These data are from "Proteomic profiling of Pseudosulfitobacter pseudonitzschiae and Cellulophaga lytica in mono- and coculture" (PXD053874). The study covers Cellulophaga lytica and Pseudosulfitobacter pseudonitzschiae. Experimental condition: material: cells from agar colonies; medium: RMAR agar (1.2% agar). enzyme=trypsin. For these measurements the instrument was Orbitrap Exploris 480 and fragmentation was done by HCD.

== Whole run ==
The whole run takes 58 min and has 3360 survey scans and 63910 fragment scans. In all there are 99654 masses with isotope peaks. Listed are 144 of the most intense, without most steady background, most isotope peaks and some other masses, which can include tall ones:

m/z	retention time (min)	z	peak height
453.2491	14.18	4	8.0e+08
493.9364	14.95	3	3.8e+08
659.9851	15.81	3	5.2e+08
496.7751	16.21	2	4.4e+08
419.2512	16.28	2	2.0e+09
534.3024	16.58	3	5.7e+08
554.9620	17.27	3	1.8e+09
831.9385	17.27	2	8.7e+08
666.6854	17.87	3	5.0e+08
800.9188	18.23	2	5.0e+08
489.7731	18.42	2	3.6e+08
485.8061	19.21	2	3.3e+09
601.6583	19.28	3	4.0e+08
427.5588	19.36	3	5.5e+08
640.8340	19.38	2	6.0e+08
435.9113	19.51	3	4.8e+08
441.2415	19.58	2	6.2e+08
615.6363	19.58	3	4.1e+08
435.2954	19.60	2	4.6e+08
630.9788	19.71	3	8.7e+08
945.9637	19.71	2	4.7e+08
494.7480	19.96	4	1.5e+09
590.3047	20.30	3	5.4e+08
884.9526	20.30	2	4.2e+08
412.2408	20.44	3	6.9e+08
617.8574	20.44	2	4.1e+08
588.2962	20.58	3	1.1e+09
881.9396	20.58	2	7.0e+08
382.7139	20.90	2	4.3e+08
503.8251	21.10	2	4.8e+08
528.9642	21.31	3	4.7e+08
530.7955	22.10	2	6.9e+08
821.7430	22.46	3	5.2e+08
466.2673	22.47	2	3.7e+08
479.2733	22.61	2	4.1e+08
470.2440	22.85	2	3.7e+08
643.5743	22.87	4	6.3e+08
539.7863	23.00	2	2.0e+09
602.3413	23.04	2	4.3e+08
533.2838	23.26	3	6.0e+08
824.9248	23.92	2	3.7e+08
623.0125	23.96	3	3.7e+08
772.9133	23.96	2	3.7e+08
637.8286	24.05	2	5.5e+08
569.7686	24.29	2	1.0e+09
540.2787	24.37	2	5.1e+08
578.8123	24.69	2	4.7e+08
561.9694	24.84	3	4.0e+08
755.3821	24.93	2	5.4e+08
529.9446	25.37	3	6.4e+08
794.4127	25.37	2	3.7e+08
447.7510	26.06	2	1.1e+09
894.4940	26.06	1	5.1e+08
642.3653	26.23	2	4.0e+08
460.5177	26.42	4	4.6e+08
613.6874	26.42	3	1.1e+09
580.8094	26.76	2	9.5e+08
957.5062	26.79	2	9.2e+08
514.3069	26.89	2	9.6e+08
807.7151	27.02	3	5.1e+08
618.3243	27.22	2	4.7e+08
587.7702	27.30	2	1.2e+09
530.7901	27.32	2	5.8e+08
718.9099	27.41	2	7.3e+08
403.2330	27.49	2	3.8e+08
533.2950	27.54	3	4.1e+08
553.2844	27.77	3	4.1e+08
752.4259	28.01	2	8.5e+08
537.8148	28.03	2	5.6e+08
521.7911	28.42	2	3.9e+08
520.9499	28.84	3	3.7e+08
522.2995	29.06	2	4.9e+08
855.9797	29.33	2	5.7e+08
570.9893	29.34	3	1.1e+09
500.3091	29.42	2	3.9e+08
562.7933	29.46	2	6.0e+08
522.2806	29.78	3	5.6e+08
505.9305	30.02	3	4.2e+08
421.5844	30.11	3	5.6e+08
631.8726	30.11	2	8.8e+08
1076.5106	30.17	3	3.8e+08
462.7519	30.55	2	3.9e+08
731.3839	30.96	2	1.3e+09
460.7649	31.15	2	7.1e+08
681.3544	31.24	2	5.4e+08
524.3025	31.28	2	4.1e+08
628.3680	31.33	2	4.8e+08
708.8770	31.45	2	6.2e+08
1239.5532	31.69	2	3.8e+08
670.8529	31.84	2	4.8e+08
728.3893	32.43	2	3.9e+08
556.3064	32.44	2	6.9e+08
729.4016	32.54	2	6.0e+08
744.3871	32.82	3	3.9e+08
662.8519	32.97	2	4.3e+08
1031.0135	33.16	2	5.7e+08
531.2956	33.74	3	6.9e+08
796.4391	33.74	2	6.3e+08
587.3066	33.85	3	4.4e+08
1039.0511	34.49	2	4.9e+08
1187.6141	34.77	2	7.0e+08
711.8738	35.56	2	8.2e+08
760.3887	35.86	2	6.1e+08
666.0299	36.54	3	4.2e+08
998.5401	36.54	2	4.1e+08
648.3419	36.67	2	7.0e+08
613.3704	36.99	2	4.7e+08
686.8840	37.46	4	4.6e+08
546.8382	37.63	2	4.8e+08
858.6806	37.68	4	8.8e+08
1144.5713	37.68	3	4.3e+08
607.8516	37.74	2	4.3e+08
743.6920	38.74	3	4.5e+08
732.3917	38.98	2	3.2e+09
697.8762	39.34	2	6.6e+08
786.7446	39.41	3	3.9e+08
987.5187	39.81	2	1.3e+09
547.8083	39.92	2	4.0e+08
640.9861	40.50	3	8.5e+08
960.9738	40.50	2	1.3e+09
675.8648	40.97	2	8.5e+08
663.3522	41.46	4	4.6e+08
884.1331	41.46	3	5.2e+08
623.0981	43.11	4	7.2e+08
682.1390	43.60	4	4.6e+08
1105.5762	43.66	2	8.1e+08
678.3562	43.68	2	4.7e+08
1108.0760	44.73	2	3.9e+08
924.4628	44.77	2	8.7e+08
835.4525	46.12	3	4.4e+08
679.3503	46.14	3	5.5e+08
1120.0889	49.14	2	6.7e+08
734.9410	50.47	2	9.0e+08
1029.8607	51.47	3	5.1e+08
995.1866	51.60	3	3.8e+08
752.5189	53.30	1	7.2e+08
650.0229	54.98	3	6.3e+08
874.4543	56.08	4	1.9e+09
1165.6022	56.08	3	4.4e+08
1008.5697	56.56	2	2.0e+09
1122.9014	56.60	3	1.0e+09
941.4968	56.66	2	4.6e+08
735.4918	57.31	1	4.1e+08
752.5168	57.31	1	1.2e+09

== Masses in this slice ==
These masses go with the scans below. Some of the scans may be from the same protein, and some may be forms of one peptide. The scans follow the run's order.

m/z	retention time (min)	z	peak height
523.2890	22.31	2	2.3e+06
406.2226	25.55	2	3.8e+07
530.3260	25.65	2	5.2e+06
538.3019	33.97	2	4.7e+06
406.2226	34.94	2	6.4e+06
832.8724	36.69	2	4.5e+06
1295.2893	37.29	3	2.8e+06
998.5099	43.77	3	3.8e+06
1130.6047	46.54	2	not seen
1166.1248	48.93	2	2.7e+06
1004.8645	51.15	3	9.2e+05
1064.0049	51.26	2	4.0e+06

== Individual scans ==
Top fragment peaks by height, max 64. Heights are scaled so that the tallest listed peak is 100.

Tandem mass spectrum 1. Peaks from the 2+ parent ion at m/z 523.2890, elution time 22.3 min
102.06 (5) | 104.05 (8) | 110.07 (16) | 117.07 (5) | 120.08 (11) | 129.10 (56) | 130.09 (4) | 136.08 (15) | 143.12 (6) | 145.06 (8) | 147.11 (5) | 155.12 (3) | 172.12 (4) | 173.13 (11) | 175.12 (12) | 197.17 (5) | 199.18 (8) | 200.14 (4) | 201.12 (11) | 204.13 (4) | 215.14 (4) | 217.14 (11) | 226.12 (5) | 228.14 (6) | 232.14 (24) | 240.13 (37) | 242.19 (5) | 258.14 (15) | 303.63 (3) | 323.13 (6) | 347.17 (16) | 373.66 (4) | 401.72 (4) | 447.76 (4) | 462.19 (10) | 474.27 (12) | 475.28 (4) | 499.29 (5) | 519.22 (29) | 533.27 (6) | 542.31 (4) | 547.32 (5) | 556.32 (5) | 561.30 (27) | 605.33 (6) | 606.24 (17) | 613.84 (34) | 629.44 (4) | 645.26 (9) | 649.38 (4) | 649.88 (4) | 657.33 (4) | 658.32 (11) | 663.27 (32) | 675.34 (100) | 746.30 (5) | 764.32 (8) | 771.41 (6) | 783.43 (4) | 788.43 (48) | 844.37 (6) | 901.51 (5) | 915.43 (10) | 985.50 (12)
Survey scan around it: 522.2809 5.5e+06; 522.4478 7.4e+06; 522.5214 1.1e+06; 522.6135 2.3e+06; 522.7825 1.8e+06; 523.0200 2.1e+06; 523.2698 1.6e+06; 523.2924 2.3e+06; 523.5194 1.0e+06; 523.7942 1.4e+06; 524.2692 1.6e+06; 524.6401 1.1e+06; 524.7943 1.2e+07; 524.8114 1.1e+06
Fragment matches: 102.06 E immonium, 117.07 a2+, 145.06 b2+, 175.12 y1+, 240.13 b3-H2O+, 258.14 b3+, 474.27 y4+, 561.30 y5+, 657.33 y6-H2O+, 658.32 y6-NH3+, 675.34 y6+, 771.41 y7-NH3+, 788.43 y7+, 901.51 y8+
Best hit: GSLINSGLER (99%)
Protein: TonB-dependent receptor plug (Celly_0448, F0R9G1)

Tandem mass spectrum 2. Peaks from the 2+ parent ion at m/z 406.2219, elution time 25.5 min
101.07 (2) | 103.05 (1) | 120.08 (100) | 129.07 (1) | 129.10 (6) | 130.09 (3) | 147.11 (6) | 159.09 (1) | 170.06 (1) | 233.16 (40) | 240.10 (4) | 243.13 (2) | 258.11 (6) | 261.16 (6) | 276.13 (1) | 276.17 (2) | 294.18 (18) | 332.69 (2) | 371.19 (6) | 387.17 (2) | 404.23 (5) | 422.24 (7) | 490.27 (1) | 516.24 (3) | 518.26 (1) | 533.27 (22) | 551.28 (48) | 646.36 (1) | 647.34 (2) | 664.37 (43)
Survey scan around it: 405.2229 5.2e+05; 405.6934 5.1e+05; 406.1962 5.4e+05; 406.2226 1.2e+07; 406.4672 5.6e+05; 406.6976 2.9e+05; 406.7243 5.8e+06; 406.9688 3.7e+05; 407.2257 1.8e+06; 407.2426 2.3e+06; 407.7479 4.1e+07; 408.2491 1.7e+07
Fragment matches: 101.07 a2+, 120.08 F immonium, 129.07 b2+, 276.17 y2-H2O+, 294.18 y2+, 371.19 b4+, 490.27 a5+, 518.26 b5+, 646.36 b6+
Best hit: AGIEFKF (65%); AGIEFFK (20%)
More than one sequence is compatible with the scan.
Protein: TonB-dependent receptor plug (Celly_0448, F0R9G1), if the peptide is right

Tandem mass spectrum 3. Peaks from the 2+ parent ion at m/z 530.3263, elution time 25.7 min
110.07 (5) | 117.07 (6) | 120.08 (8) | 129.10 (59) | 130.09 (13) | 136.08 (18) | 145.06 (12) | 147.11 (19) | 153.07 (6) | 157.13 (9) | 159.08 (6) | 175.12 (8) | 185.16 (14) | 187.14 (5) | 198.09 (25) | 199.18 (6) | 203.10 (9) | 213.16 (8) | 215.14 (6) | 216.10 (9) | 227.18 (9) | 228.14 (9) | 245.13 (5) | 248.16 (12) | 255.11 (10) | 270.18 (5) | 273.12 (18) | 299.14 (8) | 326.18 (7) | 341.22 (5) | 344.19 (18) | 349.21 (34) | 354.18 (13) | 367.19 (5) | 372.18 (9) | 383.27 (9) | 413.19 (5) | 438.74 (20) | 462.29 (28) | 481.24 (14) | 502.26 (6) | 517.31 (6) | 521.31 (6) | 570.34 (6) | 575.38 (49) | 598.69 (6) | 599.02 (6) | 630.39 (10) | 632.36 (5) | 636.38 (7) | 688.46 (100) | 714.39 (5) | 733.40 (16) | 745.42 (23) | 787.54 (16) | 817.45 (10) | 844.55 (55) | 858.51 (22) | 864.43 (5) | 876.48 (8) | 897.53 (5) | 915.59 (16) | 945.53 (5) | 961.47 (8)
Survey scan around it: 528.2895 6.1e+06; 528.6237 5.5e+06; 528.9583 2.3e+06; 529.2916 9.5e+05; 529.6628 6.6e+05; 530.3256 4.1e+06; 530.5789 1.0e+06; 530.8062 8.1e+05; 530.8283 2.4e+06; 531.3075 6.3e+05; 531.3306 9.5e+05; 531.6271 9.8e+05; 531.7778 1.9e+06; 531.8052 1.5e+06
Fragment matches: 117.07 a2+, 129.10 y1-H2O+, 130.09 y1-NH3+, 145.06 b2+, 147.11 y1+, 159.08 SA internal, 185.16 VI-CO internal, 187.14 IT-CO internal, 198.09 b3-H2O+, 199.18 IL-CO internal, 203.10 TT internal, 213.16 VI internal, 215.14 IT internal, 216.10 b3+, 227.18 IL internal, 228.14 AGV internal, 245.13 a4+, 248.16 y2+, 255.11 b4-H2O+, 270.18 GVI internal, 273.12 b4+, 341.22 AGVI internal, 349.21 y3+, 354.18 b5-H2O+, 383.27 GVIL internal, 462.29 y4+, 521.31 parent-H2O++, 575.38 y5+, 688.46 y6+, 844.55 y8+, 915.59 y9+
Best hit: GSAGVILITTK (99%)
Protein: TonB-dependent receptor plug (Celly_0448, F0R9G1)

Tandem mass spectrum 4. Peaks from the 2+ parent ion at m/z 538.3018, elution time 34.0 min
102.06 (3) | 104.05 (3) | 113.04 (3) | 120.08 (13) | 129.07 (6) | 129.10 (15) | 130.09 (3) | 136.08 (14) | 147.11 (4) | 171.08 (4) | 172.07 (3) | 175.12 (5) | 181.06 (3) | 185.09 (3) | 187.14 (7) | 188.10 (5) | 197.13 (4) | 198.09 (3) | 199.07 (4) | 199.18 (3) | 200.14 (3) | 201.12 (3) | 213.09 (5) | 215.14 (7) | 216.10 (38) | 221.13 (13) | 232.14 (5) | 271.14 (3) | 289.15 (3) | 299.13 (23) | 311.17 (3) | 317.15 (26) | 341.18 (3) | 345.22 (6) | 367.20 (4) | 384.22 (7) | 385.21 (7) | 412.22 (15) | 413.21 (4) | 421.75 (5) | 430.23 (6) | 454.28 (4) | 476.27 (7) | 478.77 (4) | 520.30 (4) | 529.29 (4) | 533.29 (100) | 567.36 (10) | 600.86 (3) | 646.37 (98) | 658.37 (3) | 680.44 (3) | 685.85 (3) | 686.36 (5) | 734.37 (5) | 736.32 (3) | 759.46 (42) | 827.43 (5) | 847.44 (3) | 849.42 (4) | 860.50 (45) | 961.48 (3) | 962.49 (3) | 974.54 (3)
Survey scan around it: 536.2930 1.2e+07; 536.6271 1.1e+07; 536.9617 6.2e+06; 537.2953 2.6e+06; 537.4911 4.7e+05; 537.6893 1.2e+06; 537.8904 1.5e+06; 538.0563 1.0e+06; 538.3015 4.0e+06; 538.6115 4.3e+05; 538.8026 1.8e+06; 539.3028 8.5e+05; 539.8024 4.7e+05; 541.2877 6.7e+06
Fragment matches: 104.05 M immonium, 175.12 y1+, 187.14 TL-CO internal, 188.10 a2+, 197.13 TL-H2O internal, 198.09 b2-H2O+, 199.07 b2-NH3+, 215.14 TL internal, 216.10 b2+, 232.14 y2+, 289.15 a3+, 299.13 b3-H2O+, 317.15 b3+, 345.22 y3+, 412.22 b4-H2O+, 421.75 y8-H2O++, 430.23 b4+, 476.27 y4+, 478.77 y9-H2O++, 529.29 parent-H2O++, 533.29 y5+, 646.37 y6+, 759.46 y7+, 827.43 b8-NH3+, 860.50 y8+
Best hit: TNTLIGMLGR (99%)
Protein: TonB-dependent receptor plug (Celly_0448, F0R9G1)

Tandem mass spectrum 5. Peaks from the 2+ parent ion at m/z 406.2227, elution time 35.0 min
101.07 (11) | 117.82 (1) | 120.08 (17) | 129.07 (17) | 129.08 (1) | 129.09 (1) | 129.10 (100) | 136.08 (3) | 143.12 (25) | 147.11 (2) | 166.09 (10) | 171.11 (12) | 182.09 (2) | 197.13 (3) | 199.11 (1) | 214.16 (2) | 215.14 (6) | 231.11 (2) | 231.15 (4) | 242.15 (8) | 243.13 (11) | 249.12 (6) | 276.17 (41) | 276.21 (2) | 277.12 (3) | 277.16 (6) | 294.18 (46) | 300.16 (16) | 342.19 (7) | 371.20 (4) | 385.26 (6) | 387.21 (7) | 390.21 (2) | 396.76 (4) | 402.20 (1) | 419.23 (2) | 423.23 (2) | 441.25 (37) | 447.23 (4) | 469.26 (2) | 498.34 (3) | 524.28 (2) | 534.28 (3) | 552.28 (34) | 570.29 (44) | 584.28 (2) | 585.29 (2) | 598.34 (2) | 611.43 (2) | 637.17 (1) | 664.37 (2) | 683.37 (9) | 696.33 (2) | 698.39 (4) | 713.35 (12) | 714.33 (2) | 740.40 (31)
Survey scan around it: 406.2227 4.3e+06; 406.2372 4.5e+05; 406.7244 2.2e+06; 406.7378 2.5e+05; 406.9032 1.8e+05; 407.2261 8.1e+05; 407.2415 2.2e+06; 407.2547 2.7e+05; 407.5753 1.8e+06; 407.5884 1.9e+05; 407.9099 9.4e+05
Fragment matches: 101.07 a2+, 120.08 F immonium, 129.07 b2+, 143.12 GI-CO internal, 166.09 y1+, 171.11 GI internal, 214.16 a3+, 215.14 IE-CO internal, 242.15 b3+, 243.13 IE internal, 249.12 EF-CO internal, 276.17 y2-H2O+, 277.12 EF internal, 277.16 y2-NH3+, 294.18 y2+, 300.16 GIE internal, 342.19 y5++, 390.21 IEF internal, 441.25 y3+, 447.23 GIEF internal, 552.28 y4-H2O+, 570.29 y4+, 683.37 y5+, 740.40 y6+
Best hit: AGIEFKF (99%)
Protein: TonB-dependent receptor plug (Celly_0448, F0R9G1)

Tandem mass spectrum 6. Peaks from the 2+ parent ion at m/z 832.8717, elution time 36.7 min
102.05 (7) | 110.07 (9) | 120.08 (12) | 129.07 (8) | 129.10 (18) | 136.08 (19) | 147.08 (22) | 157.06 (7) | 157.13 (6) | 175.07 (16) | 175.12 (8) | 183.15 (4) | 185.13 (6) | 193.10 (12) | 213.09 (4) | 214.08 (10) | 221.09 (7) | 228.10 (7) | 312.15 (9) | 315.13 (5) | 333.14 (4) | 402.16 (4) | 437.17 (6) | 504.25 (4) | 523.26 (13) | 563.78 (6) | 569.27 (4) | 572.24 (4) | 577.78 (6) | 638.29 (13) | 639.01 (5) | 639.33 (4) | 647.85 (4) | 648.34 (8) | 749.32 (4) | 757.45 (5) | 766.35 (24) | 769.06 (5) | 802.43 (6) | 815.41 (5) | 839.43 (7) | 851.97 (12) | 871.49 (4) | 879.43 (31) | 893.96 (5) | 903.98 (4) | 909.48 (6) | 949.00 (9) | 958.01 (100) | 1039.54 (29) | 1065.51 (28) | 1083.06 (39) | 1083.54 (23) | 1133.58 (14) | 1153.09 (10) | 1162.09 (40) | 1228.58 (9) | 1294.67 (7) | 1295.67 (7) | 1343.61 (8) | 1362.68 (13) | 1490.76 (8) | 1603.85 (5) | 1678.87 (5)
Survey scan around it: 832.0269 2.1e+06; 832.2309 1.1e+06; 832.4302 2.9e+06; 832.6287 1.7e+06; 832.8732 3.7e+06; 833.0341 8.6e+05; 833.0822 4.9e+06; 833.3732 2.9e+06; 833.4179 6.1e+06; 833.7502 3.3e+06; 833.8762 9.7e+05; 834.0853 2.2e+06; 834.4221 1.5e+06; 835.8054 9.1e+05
Fragment matches: 120.08 F immonium, 136.08 Y immonium, 175.12 y1+, 193.10 a2+, 221.09 b2+, 437.17 b4+, 523.26 y5+, 638.29 y6+, 749.32 y7-NH3+, 766.35 y7+, 879.43 y8+, 1065.51 y9+, 1228.58 y10+, 1343.61 y11+
Best hit: GYTDYWLQDGSFGR (99%)
Protein: TonB-dependent receptor plug (Celly_0448, F0R9G1)

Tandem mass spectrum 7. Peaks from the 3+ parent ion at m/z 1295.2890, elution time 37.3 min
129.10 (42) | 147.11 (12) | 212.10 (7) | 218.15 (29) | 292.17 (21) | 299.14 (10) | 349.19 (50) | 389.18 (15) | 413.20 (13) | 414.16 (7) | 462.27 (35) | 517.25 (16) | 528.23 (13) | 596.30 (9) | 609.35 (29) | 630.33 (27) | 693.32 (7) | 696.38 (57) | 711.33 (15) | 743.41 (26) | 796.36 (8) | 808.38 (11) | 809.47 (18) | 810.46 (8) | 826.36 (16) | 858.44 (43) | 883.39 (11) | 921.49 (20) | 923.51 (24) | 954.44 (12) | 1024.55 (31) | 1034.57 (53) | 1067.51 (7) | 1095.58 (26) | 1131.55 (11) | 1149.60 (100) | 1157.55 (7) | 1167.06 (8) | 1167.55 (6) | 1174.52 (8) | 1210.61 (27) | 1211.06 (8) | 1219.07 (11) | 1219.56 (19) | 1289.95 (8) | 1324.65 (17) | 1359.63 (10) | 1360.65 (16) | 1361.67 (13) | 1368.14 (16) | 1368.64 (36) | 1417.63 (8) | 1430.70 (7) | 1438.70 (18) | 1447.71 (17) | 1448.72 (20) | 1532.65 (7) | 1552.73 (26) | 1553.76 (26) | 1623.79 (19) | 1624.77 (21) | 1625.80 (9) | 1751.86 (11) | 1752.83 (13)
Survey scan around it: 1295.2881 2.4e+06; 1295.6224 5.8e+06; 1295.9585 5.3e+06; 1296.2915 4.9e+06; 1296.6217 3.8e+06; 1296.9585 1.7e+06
Fragment matches: 129.10 y1-H2O+, 147.11 y1+, 212.10 PN internal, 218.15 y2+, 292.17 b2+, 299.14 PNS internal, 349.19 y3+, 389.18 PYQ internal, 413.20 PTVD internal, 414.16 DPNS internal, 462.27 y4+, 528.23 PTVDD internal, 596.30 PNSPTV internal, 609.35 y5+, 630.33 PYQQL internal, 696.38 y6+, 711.33 y13-NH3++, 743.41 PYQQLI internal, 809.47 y7+, 921.49 b7+, 923.51 y8+, 1024.55 y9+, 1034.57 b8+, 1095.58 y10+, 1149.60 b9+, 1157.55 b22-H2O++, 1210.61 y11+, 1219.07 y24++, 1219.56 y24++ M+1, 1324.65 y12+, 1359.63 y27-NH3++, 1368.14 y27++, 1368.64 y27++ M+1, 1430.70 b12-NH3+, 1438.70 y13+, 1447.71 b12+, 1448.72 b12+ M+1, 1552.73 y14+, 1623.79 y15+, 1751.86 y17+
Best hit: YKPYQQLIDPNSPTVDDSAGAANNNDATNLSFLMAK (99%)
Protein: TonB-dependent receptor plug (Celly_0448, F0R9G1)

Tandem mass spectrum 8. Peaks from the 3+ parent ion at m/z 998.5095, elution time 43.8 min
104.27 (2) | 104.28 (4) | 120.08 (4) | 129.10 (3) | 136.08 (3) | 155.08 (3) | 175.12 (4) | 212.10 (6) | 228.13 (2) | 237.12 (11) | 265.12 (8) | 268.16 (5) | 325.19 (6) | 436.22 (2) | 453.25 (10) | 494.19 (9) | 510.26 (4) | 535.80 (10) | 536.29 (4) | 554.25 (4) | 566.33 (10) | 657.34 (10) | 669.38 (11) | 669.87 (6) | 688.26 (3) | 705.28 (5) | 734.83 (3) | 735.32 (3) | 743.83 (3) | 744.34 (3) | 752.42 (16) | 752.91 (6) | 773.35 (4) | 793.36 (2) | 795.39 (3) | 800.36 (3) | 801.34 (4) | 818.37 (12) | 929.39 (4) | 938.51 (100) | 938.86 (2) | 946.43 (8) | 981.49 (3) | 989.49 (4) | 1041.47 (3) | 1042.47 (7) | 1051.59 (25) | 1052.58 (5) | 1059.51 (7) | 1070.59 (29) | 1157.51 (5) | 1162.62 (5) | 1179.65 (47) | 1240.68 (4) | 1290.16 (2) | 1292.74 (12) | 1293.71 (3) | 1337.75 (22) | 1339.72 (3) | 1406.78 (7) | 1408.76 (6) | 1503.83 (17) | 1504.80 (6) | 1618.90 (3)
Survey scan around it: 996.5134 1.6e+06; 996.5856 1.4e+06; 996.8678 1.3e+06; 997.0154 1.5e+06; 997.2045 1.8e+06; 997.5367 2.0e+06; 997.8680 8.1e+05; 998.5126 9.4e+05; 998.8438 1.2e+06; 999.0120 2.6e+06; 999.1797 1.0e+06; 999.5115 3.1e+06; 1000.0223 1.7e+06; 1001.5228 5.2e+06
Fragment matches: 120.08 F immonium, 175.12 y1+, 228.13 LGG internal, 268.16 VAP internal, 325.19 VAPG internal, 535.80 y10++, 669.38 y13++, 734.83 b14-H2O++, 735.32 b14-NH3++, 743.83 b14++, 744.34 b14++ M+1, 793.36 b15++, 1052.58 y10-H2O+, 1070.59 y10+, 1157.51 b10+, 1240.68 y12+, 1337.75 y13+, 1408.76 y14+, 1618.90 y16-NH3+
Best hit: MSDSNKFSFLGGSQVAPGLPGEDLVTALR (90%)
Protein: TonB-dependent receptor plug (Celly_0448, F0R9G1)

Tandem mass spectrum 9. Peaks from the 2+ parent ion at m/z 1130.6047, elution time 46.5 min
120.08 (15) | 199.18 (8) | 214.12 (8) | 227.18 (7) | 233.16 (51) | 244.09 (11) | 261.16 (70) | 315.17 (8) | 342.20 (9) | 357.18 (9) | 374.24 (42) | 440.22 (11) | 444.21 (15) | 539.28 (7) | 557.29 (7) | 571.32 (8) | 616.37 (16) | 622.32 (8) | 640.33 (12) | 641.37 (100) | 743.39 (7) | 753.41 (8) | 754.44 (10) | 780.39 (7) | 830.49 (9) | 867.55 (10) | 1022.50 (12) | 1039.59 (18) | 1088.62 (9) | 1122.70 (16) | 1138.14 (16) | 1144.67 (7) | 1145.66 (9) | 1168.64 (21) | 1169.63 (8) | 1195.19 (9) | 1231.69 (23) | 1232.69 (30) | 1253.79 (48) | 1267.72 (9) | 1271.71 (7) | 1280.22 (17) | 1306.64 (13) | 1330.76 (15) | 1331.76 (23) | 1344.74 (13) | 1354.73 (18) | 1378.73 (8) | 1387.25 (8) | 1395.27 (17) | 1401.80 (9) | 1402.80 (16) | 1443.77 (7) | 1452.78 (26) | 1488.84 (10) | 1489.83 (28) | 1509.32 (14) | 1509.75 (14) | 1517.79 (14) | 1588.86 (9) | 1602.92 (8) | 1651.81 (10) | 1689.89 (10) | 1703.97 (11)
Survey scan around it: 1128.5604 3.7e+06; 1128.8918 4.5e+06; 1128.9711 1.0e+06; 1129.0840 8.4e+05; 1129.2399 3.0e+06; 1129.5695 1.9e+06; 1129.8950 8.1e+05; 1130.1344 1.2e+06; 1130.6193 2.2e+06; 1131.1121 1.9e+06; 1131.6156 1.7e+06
Fragment matches: 120.08 F immonium, 214.12 b2+, 342.20 DLI internal, 571.32 b5+, 641.37 y5+, 754.44 y6+, 867.55 y7+, 1039.59 y9+, 1168.64 y10+, 1267.72 y11+, 1354.73 y12+, 1517.79 y13+, 1588.86 y14+, 1689.89 y15+
Best hit: VNPLFTAYSVEGDLIPQQIR (99%)
Protein: TonB-dependent receptor plug (Celly_0448, F0R9G1)

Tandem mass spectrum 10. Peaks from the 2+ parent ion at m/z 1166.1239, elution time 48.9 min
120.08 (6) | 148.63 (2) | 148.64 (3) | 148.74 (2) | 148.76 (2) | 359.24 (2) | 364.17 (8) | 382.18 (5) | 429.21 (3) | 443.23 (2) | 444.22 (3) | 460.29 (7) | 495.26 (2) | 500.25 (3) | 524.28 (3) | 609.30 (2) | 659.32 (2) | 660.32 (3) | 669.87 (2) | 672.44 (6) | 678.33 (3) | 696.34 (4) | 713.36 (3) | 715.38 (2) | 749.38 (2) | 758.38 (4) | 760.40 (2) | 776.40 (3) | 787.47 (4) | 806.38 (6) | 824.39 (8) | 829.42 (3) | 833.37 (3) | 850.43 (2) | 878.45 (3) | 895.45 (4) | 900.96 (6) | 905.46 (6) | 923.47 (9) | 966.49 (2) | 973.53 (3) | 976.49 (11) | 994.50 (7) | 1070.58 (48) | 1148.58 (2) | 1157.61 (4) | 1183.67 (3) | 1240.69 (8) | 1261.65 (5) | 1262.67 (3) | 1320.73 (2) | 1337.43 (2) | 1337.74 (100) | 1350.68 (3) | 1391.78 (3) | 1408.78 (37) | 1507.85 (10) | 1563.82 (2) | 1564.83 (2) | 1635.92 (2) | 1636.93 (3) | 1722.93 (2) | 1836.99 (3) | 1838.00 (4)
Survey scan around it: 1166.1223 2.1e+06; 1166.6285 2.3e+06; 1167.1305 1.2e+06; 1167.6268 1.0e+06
Compared with scan 8, the neutral mass is about 662.27 Da lighter. Shared peaks include that scan's y10+, y12+, y13+ and y14+.
Fragment matches: 120.08 F immonium, 359.24 y3+, 364.17 b3-H2O+, 382.18 b3+, 460.29 y4+, 495.26 b4+, 609.30 b6+, 672.44 y6+, 678.33 b7-H2O+, 696.34 b7+, 787.47 y7+, 806.38 b8-H2O+, 824.39 b8+, 905.46 b9-H2O+, 923.47 b9+, 973.53 y9+, 976.49 b10-H2O+, 994.50 b10+, 1070.58 y10+, 1148.58 b12+, 1157.61 parent-NH3++, 1183.67 y11+, 1240.69 y12+, 1261.65 b13+, 1320.73 y13-NH3+, 1337.74 y13+, 1391.78 y14-NH3+, 1408.78 y14+, 1507.85 y15+, 1635.92 y16+, 1636.93 y16+ M+1, 1722.93 y17+, 1836.99 y19+, 1838.00 y19+ M+1
Best hit: FSFLGGSQVAPGLPGEDLVTALR (99%)
Protein: TonB-dependent receptor plug (Celly_0448, F0R9G1)

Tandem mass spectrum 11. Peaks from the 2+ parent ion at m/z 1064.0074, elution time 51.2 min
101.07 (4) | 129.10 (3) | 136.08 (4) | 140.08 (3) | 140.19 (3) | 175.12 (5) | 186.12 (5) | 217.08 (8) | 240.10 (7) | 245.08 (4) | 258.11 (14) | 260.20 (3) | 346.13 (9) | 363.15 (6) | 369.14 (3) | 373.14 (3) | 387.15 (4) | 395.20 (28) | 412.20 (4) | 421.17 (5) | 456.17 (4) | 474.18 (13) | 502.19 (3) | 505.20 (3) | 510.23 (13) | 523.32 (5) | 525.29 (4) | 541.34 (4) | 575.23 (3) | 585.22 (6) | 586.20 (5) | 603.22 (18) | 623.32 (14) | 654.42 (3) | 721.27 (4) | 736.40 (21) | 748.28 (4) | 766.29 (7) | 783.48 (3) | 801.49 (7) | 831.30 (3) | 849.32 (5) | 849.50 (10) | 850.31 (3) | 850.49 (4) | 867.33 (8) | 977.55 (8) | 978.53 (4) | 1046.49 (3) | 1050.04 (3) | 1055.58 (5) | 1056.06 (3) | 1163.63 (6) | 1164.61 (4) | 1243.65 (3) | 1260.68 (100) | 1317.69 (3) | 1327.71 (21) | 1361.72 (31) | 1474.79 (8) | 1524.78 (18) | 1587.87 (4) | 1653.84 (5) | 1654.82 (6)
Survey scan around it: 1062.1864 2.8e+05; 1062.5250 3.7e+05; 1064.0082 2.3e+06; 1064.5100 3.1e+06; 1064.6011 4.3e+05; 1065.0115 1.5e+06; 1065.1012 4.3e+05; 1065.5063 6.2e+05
Fragment matches: 101.07 Q immonium, 136.08 Y immonium, 175.12 y1+, 217.08 b2+, 240.10 EQ-H2O internal, 245.08 DE internal, 258.11 EQ internal, 346.13 b3+, 369.14 EQE-H2O internal, 373.14 DEQ internal, 387.15 EQE internal, 395.20 y3+, 412.20 PWQ internal, 421.17 QEY internal, 456.17 b4-H2O+, 474.18 b4+, 510.23 y4+, 525.29 PWQI internal, 575.23 a5+, 585.22 b5-H2O+, 586.20 b5-NH3+, 603.22 b5+, 623.32 y5+, 736.40 y6+, 748.28 b6-H2O+, 766.29 b6+, 849.32 b7-H2O+, 850.31 b7-NH3+, 867.33 b7+, 977.55 y8+, 1163.63 y9+, 1243.65 y10-NH3+, 1260.68 y10+, 1361.72 y11+, 1524.78 y12+, 1653.84 y13+
Best hit: TDEQEYTPWQILLDGYR (99%)
Protein: TonB-dependent receptor plug (Celly_0448, F0R9G1)
Another precursor seems to contribute: ELGKLLFPQILESIDGDIK, 2+, precursor 1064.60. Ions: 260.20 y2+, 541.34 b5+, 654.42 b6+, 801.49 b7+, 1327.71 y12+, 1587.87 y14+

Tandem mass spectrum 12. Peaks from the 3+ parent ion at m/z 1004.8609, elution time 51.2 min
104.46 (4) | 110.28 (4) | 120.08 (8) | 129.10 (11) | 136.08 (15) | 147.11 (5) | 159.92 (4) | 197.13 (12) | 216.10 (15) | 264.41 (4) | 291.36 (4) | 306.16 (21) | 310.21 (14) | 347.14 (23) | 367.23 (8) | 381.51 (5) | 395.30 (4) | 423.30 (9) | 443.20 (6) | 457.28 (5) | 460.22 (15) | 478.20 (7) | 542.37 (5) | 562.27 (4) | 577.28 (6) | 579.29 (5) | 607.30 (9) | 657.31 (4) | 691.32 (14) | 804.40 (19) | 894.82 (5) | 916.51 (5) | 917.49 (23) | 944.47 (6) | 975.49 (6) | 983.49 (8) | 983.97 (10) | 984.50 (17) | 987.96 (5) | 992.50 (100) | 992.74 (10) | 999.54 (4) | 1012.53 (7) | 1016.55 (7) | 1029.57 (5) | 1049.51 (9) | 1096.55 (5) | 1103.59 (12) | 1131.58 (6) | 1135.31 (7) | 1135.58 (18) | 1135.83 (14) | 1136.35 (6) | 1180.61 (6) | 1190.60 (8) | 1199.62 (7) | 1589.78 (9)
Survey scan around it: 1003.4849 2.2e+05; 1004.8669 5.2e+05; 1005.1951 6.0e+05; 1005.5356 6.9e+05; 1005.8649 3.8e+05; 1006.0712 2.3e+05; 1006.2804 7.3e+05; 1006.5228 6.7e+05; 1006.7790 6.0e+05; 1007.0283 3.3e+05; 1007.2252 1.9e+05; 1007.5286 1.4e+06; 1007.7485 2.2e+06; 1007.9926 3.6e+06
Fragment matches: 120.08 F immonium, 197.13 PV internal, 216.10 b2+, 306.16 y2+, 310.21 PVI internal, 347.14 b3+, 423.30 PVIL internal, 443.20 b4-NH3+, 457.28 LFPV internal, 460.22 b4+, 478.20 y4+, 577.28 y5+, 579.29 a5+, 607.30 b5+, 691.32 y6+, 804.40 y7+, 916.51 b8+, 917.49 y8+, 983.49 y20-H2O++, 983.97 y20-NH3++, 992.50 y20++, 999.54 y9-NH3+, 1016.55 y9+, 1029.57 b9+, 1103.59 y10+, 1589.78 y16+
Best hit: TNMLFPVILPPTVGGGNNSSVILNVGDMR (99%)
Protein: TonB-dependent receptor plug (Celly_0448, F0R9G1)

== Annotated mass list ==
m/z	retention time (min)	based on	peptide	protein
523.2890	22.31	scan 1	GSLINSGLER	TonB-dependent receptor plug (F0R9G1)
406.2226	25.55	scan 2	AGIEFKF (uncertain)	TonB-dependent receptor plug (F0R9G1), if the peptide is right
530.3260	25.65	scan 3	GSAGVILITTK	TonB-dependent receptor plug (F0R9G1)
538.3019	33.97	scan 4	TNTLIGMLGR	TonB-dependent receptor plug (F0R9G1)
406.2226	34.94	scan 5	AGIEFKF	TonB-dependent receptor plug (F0R9G1)
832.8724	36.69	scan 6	GYTDYWLQDGSFGR	TonB-dependent receptor plug (F0R9G1)
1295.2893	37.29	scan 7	YKPYQQLIDPNSPTVDDSAGAANNNDATNLSFLMAK	TonB-dependent receptor plug (F0R9G1)
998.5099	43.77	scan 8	MSDSNKFSFLGGSQVAPGLPGEDLVTALR	TonB-dependent receptor plug (F0R9G1)
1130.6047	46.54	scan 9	VNPLFTAYSVEGDLIPQQIR	TonB-dependent receptor plug (F0R9G1)
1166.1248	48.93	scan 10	FSFLGGSQVAPGLPGEDLVTALR	TonB-dependent receptor plug (F0R9G1)
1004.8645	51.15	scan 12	TNMLFPVILPPTVGGGNNSSVILNVGDMR	TonB-dependent receptor plug (F0R9G1)
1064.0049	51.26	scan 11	TDEQEYTPWQILLDGYR	TonB-dependent receptor plug (F0R9G1)

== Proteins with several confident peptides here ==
- Scans 1, 3, 4, 5, 6, 7, 8, 9, 10, 11 and 12: 11 peptides of TonB-dependent receptor plug (Celly_0448, F0R9G1). These scans cover residues 225-235, 341-350, 374-426, 470-489, 570-579, 723-751, 785-813, 959-972 and 1040-1046 of its 1046 residues. Scan 2 may belong here too.